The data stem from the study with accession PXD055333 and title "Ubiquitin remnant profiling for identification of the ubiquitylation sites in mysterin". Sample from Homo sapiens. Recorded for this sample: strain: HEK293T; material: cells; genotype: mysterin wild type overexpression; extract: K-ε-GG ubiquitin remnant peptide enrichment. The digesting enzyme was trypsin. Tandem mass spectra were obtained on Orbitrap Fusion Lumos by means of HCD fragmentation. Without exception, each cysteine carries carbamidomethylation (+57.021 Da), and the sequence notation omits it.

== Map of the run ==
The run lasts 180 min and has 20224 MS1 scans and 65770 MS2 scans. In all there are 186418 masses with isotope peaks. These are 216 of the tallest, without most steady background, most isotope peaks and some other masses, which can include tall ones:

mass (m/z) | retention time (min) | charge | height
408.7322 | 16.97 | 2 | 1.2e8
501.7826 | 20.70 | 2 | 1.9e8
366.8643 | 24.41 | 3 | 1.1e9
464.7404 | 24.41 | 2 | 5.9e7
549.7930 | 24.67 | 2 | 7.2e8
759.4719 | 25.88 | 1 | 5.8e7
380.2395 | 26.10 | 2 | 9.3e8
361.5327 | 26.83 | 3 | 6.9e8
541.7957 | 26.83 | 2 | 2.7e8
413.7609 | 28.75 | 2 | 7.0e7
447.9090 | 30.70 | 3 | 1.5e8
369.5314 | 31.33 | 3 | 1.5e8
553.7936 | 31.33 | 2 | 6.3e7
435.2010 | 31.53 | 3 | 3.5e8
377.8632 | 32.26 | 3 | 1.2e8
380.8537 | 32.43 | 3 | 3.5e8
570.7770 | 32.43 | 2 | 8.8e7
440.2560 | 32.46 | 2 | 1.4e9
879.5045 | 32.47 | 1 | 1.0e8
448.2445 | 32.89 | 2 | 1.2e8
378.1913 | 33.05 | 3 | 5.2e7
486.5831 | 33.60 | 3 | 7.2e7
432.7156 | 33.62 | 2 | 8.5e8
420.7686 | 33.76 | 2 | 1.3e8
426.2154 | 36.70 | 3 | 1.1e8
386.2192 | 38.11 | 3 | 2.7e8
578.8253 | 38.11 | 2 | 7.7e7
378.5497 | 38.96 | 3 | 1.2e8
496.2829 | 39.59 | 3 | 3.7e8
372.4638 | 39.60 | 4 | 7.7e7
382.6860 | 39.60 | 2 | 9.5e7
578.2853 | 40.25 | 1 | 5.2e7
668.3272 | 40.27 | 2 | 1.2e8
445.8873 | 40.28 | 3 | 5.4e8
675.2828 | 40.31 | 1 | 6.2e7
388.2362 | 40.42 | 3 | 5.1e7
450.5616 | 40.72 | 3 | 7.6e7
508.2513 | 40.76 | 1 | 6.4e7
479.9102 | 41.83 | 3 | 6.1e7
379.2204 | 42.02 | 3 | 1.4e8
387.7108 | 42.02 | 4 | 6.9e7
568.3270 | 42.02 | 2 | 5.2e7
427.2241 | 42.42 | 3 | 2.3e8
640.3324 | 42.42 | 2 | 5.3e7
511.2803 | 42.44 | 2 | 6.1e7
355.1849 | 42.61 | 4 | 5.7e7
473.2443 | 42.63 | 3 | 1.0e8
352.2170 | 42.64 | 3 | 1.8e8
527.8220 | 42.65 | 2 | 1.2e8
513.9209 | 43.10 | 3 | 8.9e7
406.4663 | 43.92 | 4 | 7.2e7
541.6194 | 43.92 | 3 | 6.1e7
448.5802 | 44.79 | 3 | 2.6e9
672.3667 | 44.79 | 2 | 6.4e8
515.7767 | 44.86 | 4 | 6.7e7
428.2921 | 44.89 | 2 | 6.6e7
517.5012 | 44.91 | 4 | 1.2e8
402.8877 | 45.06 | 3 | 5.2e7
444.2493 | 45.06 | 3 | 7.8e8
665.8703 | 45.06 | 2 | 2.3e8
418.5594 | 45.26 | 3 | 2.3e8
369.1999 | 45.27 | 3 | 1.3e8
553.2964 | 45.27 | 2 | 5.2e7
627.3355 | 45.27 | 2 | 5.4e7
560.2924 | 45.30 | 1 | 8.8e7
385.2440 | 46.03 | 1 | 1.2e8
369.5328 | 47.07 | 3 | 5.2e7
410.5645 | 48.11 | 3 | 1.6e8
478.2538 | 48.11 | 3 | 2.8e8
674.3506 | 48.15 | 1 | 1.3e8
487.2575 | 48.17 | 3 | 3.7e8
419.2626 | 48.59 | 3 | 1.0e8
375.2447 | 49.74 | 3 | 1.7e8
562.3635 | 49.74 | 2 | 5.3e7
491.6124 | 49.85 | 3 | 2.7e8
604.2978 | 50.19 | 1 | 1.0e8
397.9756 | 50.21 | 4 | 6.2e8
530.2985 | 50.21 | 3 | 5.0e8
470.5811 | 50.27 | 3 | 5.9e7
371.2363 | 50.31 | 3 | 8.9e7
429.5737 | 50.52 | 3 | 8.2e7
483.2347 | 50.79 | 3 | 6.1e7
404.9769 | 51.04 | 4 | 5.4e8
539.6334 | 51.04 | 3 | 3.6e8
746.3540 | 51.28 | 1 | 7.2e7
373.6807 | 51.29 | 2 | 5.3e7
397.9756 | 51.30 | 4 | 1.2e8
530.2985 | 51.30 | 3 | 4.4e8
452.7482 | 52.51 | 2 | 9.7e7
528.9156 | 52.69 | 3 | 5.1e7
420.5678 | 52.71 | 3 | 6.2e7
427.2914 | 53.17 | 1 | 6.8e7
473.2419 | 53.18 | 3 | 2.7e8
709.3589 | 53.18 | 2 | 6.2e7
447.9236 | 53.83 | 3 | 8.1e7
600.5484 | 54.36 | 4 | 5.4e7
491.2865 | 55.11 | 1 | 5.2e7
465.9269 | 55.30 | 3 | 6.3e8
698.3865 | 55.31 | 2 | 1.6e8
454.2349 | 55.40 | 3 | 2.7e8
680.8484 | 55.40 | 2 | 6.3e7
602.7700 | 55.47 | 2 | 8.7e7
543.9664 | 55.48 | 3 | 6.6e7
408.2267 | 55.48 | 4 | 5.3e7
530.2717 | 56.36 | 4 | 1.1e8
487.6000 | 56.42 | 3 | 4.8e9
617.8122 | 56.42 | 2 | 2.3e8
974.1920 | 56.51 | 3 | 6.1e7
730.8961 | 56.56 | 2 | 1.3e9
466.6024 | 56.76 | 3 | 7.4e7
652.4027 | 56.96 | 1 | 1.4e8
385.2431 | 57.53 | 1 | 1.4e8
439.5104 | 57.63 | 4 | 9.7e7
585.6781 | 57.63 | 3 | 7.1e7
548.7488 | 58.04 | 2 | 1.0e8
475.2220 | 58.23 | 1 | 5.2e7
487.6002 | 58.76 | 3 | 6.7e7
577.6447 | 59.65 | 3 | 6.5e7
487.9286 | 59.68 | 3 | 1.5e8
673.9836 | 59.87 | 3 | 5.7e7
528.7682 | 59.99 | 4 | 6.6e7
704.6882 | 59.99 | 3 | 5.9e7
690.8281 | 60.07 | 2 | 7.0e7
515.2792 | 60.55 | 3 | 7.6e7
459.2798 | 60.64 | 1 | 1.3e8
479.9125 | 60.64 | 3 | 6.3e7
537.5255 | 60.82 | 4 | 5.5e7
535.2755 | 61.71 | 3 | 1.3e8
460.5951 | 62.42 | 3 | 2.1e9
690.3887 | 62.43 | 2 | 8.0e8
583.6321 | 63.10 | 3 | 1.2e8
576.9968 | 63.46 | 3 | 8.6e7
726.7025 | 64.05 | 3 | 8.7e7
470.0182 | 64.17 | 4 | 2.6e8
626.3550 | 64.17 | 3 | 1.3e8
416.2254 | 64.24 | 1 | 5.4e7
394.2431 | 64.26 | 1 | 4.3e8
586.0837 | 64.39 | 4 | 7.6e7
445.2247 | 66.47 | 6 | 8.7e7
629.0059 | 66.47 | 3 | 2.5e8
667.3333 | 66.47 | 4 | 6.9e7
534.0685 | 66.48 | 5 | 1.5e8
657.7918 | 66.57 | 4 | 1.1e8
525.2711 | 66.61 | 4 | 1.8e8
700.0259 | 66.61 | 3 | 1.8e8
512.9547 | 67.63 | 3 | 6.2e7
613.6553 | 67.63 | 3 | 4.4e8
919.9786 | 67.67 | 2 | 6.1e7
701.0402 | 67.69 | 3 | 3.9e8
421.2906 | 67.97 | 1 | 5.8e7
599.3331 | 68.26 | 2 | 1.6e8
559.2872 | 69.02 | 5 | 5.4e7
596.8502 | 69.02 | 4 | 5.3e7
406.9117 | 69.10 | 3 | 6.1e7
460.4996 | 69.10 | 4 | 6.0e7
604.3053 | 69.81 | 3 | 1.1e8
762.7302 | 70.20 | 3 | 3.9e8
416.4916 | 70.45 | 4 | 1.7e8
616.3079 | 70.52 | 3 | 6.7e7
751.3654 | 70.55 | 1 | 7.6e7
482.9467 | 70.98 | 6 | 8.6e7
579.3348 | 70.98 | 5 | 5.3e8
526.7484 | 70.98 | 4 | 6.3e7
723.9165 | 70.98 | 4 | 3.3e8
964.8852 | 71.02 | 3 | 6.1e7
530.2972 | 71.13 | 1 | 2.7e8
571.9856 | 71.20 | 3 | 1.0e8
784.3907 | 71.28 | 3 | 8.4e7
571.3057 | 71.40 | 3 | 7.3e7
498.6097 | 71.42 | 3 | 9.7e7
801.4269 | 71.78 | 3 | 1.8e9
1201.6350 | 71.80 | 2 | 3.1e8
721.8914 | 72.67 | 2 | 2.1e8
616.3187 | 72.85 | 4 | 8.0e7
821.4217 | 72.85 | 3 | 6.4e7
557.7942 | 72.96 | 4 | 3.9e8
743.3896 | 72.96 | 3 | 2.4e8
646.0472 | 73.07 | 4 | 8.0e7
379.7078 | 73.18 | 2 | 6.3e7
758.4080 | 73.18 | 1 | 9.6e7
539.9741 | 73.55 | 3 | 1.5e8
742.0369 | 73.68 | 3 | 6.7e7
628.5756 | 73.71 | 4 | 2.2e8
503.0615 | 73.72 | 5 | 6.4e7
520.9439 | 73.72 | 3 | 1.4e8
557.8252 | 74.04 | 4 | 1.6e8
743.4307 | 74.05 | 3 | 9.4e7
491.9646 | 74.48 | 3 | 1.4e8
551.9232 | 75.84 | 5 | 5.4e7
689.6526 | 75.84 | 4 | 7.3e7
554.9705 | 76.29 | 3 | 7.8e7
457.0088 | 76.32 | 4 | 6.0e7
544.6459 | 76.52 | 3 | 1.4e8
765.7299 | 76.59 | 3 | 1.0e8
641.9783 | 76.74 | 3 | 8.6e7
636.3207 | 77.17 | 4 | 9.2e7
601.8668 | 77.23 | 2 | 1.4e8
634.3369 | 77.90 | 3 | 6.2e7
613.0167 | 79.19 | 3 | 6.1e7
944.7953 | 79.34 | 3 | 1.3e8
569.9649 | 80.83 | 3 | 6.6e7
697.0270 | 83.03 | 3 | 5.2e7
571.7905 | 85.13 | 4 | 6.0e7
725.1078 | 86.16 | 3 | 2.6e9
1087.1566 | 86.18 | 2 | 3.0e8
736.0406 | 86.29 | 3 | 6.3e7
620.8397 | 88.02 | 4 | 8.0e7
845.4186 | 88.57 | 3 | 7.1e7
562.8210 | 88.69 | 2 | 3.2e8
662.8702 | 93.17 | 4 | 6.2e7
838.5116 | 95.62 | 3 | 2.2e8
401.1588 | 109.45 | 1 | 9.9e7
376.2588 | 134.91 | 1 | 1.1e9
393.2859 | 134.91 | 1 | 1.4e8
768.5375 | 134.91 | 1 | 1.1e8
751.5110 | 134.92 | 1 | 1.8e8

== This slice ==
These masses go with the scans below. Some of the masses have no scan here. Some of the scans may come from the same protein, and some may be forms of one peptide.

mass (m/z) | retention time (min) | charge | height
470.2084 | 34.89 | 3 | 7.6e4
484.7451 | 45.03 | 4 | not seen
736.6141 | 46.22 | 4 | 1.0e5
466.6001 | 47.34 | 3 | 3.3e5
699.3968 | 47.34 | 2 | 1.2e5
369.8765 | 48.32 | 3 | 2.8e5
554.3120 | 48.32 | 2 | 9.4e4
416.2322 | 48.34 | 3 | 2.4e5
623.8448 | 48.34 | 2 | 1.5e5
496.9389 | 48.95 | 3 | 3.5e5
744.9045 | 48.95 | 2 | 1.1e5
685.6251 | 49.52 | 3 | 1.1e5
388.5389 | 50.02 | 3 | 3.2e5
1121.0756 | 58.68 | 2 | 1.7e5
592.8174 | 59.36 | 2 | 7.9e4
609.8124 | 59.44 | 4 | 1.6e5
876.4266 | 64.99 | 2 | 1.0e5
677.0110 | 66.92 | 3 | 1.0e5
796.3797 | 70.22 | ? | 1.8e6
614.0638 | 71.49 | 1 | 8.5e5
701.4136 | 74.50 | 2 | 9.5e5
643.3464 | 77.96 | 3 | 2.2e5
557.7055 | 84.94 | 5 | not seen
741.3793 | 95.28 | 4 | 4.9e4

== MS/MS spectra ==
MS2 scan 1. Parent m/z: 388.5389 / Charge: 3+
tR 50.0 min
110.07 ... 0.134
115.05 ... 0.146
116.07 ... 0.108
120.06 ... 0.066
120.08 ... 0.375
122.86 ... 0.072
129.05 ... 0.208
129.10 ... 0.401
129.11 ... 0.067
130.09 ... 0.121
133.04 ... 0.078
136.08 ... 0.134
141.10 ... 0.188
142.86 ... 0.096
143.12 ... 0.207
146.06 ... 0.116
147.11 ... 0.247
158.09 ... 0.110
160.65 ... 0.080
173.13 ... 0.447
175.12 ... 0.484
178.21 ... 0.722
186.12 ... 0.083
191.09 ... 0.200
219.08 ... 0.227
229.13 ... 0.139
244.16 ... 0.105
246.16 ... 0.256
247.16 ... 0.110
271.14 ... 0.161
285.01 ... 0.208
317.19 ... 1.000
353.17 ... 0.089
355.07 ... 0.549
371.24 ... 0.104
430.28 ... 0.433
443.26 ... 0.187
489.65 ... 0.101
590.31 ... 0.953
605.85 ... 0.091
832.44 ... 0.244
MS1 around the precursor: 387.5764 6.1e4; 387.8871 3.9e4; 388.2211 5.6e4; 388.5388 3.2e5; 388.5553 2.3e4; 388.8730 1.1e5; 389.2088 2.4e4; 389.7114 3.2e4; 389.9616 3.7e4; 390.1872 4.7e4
Possible identities: {"MSLK(gg)CLAAR": "99%"}
Protein: Protein fem-1 homolog B (FEM1B, Q9UK73)
Peak labels:
- Imm-C(cam), 133.04
- y1-NH3, 158.09
- y1, 175.12
- a2, 191.09
- b2, 219.08
- y2-NH3, 229.13
- y2, 246.16
- y3, 317.19
- y4, 430.28
- internal SLK(gg), 443.26
- y5, 590.31
- y6, 832.44

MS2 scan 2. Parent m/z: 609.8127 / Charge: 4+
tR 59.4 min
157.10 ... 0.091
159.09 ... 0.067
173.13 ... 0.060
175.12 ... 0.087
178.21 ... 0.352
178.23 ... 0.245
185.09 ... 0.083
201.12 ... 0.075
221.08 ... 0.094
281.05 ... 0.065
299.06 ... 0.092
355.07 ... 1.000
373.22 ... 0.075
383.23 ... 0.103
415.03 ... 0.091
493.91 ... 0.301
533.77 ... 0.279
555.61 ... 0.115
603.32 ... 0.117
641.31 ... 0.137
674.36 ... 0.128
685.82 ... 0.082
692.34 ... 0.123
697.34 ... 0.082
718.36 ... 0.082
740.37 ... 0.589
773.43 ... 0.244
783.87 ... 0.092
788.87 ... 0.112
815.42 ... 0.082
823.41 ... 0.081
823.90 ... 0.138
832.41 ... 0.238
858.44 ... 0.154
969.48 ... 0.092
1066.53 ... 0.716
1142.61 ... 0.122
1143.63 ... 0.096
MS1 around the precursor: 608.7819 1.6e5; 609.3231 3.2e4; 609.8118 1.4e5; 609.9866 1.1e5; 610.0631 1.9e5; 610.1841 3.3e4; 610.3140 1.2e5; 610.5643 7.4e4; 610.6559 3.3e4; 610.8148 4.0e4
Possible identities: {"GLGK(gg)GFVPSPTSQPGGHESLVDR": "90%"}
Protein: Valine--tRNA ligase (VARS1, P26640)
Peak labels:
- internal PS-CO, 157.10
- internal SL-CO, 173.13
- y1, 175.12
- internal PS, 185.09
- internal SL, 201.12
- y14+++, 493.91
- y10++, 533.77
- y12++, 641.31
- b6, 674.36
- y6, 718.36
- y14++, 740.37
- b7, 773.43
- y15++, 783.87
- y16-H2O++, 823.41
- y16-NH3++, 823.90
- y16++, 832.41
- y9, 969.48
- y10, 1066.53

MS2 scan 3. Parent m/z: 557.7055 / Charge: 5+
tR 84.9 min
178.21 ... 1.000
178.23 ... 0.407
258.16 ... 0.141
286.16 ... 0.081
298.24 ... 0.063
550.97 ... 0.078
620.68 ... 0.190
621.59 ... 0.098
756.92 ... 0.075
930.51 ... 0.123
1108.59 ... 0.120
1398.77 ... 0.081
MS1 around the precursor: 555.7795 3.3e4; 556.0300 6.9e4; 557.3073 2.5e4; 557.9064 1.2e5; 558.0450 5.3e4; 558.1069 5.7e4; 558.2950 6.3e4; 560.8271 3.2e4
Possible identities: {"WVPSLNEVPLHYLKPNSFVK(gg)FR": "55%"}
Protein: Mini-chromosome maintenance complex-binding protein (MCMBP, Q9BTE3), if the peptide is right
Peak labels:
- a2, 258.16
- b2, 286.16
- y14+++, 620.68
- y11++, 756.92
- y14++, 930.51
- y8, 1108.59

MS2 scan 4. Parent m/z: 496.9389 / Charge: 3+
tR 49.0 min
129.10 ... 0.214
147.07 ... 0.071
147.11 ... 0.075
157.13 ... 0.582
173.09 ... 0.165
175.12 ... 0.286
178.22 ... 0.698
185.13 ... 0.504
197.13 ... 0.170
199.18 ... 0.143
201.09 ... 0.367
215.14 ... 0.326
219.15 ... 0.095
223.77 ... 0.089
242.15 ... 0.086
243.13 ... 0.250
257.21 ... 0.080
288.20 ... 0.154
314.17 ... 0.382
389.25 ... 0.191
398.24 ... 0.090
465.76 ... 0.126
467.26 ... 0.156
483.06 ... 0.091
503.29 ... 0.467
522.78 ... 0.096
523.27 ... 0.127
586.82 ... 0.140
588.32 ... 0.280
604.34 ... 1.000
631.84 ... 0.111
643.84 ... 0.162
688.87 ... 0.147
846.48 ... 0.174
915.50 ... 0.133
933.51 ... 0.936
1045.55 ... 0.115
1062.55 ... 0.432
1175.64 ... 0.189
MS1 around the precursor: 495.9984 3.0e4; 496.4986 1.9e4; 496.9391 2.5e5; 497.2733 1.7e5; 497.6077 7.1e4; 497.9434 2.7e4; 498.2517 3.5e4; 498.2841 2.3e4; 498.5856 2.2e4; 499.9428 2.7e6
Possible identities: {"IAELESK(gg)TNTLR": "99%"}
Protein: Centrosomal protein of 55 kDa (CEP55, Q53EZ4)
Peak labels:
- a2, 157.13
- internal AE-CO, 173.09
- y1, 175.12
- b2, 185.13
- internal TL-H2O, 197.13
- internal AE, 201.09
- internal TL, 215.14
- internal EL, 243.13
- y2, 288.20
- b3, 314.17
- y3, 389.25
- y7++, 467.26
- y4, 503.29
- y8-H2O++, 522.78
- y8-NH3++, 523.27
- y9++, 588.32
- y5, 604.34
- y10-H2O++, 643.84
- y6, 846.48
- y7-H2O, 915.50
- y7, 933.51
- y8-NH3, 1045.55
- y8, 1062.55
- y9, 1175.64

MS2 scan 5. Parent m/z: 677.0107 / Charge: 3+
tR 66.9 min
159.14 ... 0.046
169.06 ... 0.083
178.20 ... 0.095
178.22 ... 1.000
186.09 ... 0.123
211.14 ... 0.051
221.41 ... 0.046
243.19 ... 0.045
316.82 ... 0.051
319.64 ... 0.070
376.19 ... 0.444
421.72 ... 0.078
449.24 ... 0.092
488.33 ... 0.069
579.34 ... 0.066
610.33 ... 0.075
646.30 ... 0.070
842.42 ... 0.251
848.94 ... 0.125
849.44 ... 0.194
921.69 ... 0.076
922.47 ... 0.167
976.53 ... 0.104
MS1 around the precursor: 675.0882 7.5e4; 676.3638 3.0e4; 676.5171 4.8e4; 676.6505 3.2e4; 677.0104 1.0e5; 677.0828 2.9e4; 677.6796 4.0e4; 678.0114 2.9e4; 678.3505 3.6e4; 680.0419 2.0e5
Possible identities: {"GQFSEVYK(gg)ATCLLDRK": "60%"}
Protein: Serine/threonine-protein kinase Nek6 (NEK6, Q9HC98), if the peptide is right
Peak labels:
- b2-NH3, 169.06
- b2, 186.09
- y13++, 848.94
- y13++ iso1, 849.44
- y14++, 922.47
- y8, 976.53

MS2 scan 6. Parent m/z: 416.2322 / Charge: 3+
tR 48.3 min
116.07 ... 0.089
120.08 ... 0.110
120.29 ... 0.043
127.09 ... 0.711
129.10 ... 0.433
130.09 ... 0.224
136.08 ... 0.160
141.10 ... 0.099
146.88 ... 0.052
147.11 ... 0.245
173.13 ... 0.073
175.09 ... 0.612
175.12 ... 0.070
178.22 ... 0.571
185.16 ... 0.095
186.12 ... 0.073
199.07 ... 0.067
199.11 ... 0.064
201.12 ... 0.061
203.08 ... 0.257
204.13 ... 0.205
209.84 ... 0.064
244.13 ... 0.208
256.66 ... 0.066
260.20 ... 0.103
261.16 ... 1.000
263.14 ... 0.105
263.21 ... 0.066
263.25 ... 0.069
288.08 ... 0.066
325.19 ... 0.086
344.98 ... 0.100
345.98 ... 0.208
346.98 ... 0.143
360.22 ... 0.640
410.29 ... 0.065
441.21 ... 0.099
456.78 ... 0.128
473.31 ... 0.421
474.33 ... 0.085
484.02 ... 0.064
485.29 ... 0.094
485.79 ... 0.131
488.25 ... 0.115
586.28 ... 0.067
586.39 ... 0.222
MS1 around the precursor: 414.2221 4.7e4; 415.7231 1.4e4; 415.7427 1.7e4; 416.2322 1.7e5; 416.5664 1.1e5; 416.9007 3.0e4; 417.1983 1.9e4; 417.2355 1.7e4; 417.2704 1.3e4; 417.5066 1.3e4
Possible identities: {"AMESK(gg)LLVGGK": "99%"}
Protein: Kinesin-like protein KIF3B (KIF3B, O15066)
Peak labels:
- y1-H2O, 129.10
- y1-NH3, 130.09
- y1, 147.11
- a2, 175.09
- y2-H2O, 186.12
- b2, 203.08
- y2, 204.13
- y3-NH3, 244.13
- y3, 261.16
- y4, 360.22
- y5, 473.31
- y6, 586.39

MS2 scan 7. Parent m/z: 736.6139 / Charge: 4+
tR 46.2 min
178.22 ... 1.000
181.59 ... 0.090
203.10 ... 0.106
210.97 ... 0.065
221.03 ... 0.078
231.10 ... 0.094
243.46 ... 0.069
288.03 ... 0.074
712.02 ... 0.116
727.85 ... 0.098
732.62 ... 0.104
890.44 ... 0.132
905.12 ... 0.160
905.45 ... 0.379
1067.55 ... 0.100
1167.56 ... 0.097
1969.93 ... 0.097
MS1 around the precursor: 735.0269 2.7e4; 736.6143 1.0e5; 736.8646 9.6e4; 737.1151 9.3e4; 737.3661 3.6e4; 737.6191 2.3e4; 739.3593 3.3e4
Possible identities: {"TETAAHSLPQQTK(gg)KPESEGYLQEEK": "35%", "TETAAHSLPQQTKK(gg)PESEGYLQEEK": "20%", "TETAAHSLPQQTKKPESEGYLQEEK(gg)": "5%"}
Protein: Centrosomal protein of 55 kDa (CEP55, Q53EZ4), if the peptide is right
Peak labels (best match):
- y3++, 203.10
- b2, 231.10
- y14++, 890.44
- y23+++, 905.12
- y23+++ iso1, 905.45

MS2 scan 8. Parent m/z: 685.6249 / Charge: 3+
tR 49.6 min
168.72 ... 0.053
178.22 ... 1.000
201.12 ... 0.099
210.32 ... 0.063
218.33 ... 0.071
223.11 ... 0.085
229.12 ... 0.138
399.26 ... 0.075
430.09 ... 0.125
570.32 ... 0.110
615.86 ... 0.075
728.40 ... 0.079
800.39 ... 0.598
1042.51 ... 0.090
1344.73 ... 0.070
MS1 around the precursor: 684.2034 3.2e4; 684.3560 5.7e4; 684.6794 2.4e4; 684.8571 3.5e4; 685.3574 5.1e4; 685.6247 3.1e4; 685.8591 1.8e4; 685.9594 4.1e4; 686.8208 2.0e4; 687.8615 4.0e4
Possible identities: {"SYEDDDDMDLQPNK(gg)QK": "50%", "SYEDDDDMDLQPNKQK(gg)": "10%"}
Protein: Mini-chromosome maintenance complex-binding protein (MCMBP, Q9BTE3), if the peptide is right
Peak labels (best match):
- a2, 223.11
- y5, 728.40

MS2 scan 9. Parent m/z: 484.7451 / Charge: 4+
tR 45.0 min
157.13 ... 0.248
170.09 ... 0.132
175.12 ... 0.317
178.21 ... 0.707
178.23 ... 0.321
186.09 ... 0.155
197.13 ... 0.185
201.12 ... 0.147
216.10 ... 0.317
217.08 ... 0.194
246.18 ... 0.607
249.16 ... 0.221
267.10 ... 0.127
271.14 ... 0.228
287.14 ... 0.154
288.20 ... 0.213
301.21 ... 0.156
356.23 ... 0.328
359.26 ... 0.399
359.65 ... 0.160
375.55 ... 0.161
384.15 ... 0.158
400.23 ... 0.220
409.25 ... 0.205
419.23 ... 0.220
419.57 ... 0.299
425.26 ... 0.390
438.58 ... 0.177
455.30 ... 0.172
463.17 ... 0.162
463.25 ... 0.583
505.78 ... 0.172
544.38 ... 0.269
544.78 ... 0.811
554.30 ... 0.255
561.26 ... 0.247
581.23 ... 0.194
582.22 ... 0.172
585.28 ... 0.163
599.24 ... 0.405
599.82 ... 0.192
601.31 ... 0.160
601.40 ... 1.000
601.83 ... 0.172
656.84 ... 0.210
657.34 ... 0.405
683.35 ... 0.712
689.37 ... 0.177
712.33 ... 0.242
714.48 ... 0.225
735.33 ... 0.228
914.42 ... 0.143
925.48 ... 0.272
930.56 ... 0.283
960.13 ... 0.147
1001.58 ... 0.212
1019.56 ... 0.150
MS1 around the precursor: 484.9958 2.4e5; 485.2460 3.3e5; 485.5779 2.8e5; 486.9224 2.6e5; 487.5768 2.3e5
Possible identities: {"YKDEAQLYK(gg)EEHLR": "99%"}
Protein: Exocyst complex component 3 (EXOC3, O60645)
Peak labels:
- y1, 175.12
- y2, 288.20
- b6-NH3++, 359.65
- y3, 425.26
- y6++, 463.25
- y7++, 544.78
- y4, 554.30
- y8++, 601.31
- y9-NH3++, 656.84
- y5, 683.35
- b6, 735.33
- y6, 925.48

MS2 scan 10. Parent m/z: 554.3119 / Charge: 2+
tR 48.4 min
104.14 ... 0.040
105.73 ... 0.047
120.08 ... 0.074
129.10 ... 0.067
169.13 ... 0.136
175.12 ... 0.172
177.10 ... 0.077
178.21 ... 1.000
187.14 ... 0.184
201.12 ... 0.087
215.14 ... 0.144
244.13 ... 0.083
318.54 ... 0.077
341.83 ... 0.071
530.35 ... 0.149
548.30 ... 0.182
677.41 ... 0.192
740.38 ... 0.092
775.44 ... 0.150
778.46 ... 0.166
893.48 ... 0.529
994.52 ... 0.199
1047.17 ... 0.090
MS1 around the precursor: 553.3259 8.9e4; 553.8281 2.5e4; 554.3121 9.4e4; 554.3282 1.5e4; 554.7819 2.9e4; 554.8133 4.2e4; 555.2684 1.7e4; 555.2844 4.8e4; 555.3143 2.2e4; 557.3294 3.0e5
Possible identities: {"LTDTFLK(gg)R": "99%"}
Protein: Trafficking protein particle complex subunit 13 (TRAPPC13, A5PLN9)
Peak labels:
- Imm-F, 120.08
- y1, 175.12
- a2, 187.14
- b2, 215.14
- y3, 530.35
- y4, 677.41
- y5, 778.46
- y6, 893.48
- y7, 994.52

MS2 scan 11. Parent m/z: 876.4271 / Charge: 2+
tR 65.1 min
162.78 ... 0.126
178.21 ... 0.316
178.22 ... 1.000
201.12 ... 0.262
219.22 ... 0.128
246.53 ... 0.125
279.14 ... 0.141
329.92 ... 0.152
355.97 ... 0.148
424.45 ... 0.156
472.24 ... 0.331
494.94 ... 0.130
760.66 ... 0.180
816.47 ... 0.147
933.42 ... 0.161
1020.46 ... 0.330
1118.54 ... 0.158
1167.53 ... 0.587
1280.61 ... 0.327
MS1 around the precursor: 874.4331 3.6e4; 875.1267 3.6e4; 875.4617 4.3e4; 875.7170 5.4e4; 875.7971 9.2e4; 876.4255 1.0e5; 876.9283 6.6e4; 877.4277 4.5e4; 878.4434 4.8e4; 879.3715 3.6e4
Possible identities: {"DITAALFSK(gg)NDGEEK": "75%", "DITAALFSKNDGEEK(gg)": "15%"}
Protein: WD and tetratricopeptide repeats protein 1 (WDTC1, Q8N5D0)
Peak labels (best match):
- a2, 201.12
- b5, 472.24
- y7, 933.42
- y8, 1020.46
- y9, 1167.53
- y10, 1280.61

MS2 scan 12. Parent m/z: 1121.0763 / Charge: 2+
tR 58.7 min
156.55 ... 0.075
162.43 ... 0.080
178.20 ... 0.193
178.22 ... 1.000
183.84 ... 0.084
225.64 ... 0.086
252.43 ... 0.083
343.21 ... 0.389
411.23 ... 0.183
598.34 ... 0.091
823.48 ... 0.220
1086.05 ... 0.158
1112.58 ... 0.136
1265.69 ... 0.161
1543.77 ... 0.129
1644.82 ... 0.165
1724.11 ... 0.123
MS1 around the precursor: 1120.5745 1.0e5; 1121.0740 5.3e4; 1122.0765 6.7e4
Possible identities: none found

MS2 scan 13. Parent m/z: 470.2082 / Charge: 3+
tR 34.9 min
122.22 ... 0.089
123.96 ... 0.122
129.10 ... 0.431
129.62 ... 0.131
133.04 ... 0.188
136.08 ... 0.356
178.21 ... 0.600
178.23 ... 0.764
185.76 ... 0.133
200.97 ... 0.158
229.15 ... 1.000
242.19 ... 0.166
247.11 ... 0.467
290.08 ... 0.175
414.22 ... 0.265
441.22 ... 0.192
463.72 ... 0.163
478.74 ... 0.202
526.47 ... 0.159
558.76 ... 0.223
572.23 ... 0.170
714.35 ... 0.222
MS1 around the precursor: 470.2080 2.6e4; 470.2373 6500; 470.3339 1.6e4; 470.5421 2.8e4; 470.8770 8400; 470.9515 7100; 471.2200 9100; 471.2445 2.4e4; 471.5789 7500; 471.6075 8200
Possible identities: {"EYCELCK(gg)HR": "99%"}
Protein: E3 ubiquitin-protein ligase MARCHF6 (MARCHF6, O60337)
Peak labels:
- Imm-C(cam), 133.04
- Imm-Y, 136.08
- y5++, 414.22
- y6++, 478.74
- y7++, 558.76
- y4, 714.35

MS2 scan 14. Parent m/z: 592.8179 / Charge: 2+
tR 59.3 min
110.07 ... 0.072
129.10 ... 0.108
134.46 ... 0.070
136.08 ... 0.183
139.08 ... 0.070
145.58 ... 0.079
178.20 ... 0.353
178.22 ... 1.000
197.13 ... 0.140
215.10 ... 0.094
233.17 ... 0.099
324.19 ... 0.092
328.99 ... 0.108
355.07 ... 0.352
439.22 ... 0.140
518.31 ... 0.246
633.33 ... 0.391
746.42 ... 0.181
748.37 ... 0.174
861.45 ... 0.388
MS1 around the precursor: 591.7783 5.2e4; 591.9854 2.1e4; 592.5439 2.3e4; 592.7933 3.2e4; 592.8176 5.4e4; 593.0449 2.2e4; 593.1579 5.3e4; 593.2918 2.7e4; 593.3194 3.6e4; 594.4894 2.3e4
Possible identities: {"(pyro)-QIVDLDTK(gg)R": "99%"}
Protein: p53 and DNA damage-regulated protein 1 (PDRG1, Q9NUG6)
Peak labels:
- a2, 197.13
- b3, 324.19
- b4, 439.22
- y3, 518.31
- y4, 633.33
- y5, 746.42
- y6, 861.45

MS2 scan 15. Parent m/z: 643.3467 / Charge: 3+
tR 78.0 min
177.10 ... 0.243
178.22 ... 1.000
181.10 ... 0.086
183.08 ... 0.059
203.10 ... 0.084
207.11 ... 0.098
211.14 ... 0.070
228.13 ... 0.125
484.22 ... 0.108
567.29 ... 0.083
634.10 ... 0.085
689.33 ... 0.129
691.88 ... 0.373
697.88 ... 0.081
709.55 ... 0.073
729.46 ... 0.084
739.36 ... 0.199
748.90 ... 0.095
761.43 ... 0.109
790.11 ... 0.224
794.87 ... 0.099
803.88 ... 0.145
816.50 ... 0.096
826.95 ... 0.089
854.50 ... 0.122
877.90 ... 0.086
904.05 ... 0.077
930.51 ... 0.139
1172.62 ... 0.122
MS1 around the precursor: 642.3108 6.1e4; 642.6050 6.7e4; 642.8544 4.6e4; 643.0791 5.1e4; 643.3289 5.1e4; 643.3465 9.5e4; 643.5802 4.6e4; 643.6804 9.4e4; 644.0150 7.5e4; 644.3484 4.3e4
Possible identities: {"GFNLNPLNQDELK(gg)ALK": "65%", "GFNLNPLNQDELKALK(gg)": "25%"}
Protein: p53 and DNA damage-regulated protein 1 (PDRG1, Q9NUG6)
Peak labels (best match):
- a2, 177.10
- y11++, 691.88
- y12++, 748.90
- y7, 930.51
- y9, 1172.62

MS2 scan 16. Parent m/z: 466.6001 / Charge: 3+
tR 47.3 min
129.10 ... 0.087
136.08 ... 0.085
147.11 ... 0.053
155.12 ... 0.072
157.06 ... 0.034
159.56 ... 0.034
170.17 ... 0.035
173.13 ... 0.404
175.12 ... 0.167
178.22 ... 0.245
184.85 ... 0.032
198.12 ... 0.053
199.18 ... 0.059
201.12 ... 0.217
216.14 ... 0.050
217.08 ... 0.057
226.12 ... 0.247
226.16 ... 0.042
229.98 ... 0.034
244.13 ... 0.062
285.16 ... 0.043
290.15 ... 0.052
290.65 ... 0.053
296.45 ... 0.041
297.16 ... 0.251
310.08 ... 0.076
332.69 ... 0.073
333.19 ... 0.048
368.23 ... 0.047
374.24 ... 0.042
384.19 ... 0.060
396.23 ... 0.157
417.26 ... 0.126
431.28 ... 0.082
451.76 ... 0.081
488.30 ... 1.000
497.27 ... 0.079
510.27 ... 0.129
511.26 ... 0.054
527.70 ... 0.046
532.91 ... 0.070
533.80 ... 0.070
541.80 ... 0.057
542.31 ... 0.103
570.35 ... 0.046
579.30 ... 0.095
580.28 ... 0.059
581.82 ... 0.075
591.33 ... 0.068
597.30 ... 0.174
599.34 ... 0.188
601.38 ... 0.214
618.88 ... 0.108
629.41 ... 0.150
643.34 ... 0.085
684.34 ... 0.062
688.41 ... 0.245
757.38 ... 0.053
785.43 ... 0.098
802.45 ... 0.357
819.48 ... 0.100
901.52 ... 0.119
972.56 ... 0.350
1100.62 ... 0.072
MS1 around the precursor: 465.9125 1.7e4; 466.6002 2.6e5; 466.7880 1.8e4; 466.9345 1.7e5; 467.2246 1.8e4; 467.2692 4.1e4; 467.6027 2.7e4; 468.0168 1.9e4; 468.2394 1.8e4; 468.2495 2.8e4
Possible identities: {"LSPQAVNSIAK(gg)R": "99%"}
Protein: Sorcin (SRI, P30626)
Peak labels:
- a2, 173.13
- y1, 175.12
- internal PQ-CO, 198.12
- b2, 201.12
- internal PQ, 226.12
- internal AVN, 285.16
- internal PQA, 297.16
- internal SPQA, 384.19
- internal PQAV, 396.23
- y2, 417.26
- y3, 488.30
- b5, 497.27
- internal PQAVN, 510.27
- y9-H2O++, 541.80
- internal PQAVNS, 597.30
- y10++, 599.34
- y4, 601.38
- y5, 688.41
- y6-NH3, 785.43
- y6, 802.45
- y7, 901.52
- y8, 972.56
- y9, 1100.62

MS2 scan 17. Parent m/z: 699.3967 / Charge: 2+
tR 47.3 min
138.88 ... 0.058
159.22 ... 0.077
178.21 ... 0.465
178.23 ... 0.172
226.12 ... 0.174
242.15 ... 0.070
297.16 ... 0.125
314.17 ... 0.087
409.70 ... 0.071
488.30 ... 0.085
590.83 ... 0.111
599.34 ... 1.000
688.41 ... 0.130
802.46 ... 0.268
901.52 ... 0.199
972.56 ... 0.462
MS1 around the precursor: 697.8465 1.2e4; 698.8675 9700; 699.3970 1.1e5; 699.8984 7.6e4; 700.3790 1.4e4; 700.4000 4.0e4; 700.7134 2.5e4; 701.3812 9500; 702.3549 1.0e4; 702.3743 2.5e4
The same neutral mass as scan 16, at another charge and at about the same time. Shared peaks include that scan's y3, y5, y6, y7, y8 and y10++.
Possible identities: {"LSPQAVNSIAK(gg)R": "99%"}
Protein: Sorcin (SRI, P30626)
Peak labels:
- internal PQ, 226.12
- internal PQA, 297.16
- y3, 488.30
- y10-NH3++, 590.83
- y10++, 599.34
- y5, 688.41
- y6, 802.46
- y7, 901.52
- y8, 972.56

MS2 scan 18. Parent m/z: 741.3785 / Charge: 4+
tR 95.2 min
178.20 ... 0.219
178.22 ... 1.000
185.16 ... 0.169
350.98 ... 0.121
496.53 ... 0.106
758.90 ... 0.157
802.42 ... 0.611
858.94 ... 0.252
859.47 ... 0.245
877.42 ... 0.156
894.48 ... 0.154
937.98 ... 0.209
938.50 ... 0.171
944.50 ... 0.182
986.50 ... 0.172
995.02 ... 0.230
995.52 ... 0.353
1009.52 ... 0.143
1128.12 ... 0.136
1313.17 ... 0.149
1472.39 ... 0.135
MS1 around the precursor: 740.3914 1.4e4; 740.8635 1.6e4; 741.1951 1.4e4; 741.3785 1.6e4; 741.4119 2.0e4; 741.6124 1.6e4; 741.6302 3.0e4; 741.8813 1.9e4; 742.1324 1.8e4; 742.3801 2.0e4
Possible identities: {"LVNWSCTLNSAISDIEVDK(gg)KELTGR": "45%", "LVNWSCTLNSAISDIEVDKK(gg)ELTGR": "45%"}
Protein: Valine--tRNA ligase (VARS1, P26640)
Peak labels (best match):
- a2, 185.16
- y12++, 758.90
- y13++, 802.42
- y15++, 894.48
- y16++, 937.98
- y17-NH3++, 986.50
- y17++, 995.02
- y17++ iso1, 995.52

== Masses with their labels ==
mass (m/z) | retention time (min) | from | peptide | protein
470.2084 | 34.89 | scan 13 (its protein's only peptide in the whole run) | EYCELCK(gg)HR | MARCHF6 (rests on one peptide)
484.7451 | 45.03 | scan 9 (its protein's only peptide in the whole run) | YKDEAQLYK(gg)EEHLR | EXOC3 (rests on one peptide)
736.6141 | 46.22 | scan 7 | TETAAHSLPQQTK(gg)KPESEGYLQEEK (only a guess) | CEP55, if the peptide is right
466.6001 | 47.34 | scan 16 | LSPQAVNSIAK(gg)R | SRI
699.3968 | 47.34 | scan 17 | LSPQAVNSIAK(gg)R | SRI
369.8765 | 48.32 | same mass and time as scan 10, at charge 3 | LTDTFLK(gg)R | TRAPPC13
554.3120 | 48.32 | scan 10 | LTDTFLK(gg)R | TRAPPC13
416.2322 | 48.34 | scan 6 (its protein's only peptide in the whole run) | AMESK(gg)LLVGGK | KIF3B (rests on one peptide)
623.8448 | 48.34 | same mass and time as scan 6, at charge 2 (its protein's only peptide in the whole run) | AMESK(gg)LLVGGK | KIF3B (rests on one peptide)
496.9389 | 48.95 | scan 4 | IAELESK(gg)TNTLR | CEP55
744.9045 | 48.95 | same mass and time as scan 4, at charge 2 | IAELESK(gg)TNTLR | CEP55
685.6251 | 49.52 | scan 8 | SYEDDDDMDLQPNK(gg)QK (uncertain) | MCMBP, if the peptide is right
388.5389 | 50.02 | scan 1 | MSLK(gg)CLAAR | FEM1B
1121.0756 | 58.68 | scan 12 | no label | -
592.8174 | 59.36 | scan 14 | (pyro)-QIVDLDTK(gg)R | PDRG1
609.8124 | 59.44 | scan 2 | GLGK(gg)GFVPSPTSQPGGHESLVDR | VARS1
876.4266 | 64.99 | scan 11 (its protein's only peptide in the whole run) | DITAALFSK(gg)NDGEEK (site uncertain) | WDTC1 (rests on one peptide)
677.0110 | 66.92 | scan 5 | GQFSEVYK(gg)ATCLLDRK (uncertain) | NEK6, if the peptide is right
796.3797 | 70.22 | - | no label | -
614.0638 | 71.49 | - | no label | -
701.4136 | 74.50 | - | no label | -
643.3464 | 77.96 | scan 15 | GFNLNPLNQDELK(gg)ALK (site uncertain) | PDRG1
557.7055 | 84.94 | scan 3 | WVPSLNEVPLHYLKPNSFVK(gg)FR (uncertain) | MCMBP, if the peptide is right
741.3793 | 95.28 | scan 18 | LVNWSCTLNSAISDIEVDK(gg)KELTGR (site uncertain) | VARS1

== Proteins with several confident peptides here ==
- Scans 2 and 18: 2 peptides of Valine--tRNA ligase (VARS1, P26640). These scans cover residues 474-498 and 963-985 of its 1264 residues.
- Scans 14 and 15: 2 peptides of p53 and DNA damage-regulated protein 1 (PDRG1, Q9NUG6). These scans cover residues 29-37 and 113-128 of its 133 residues.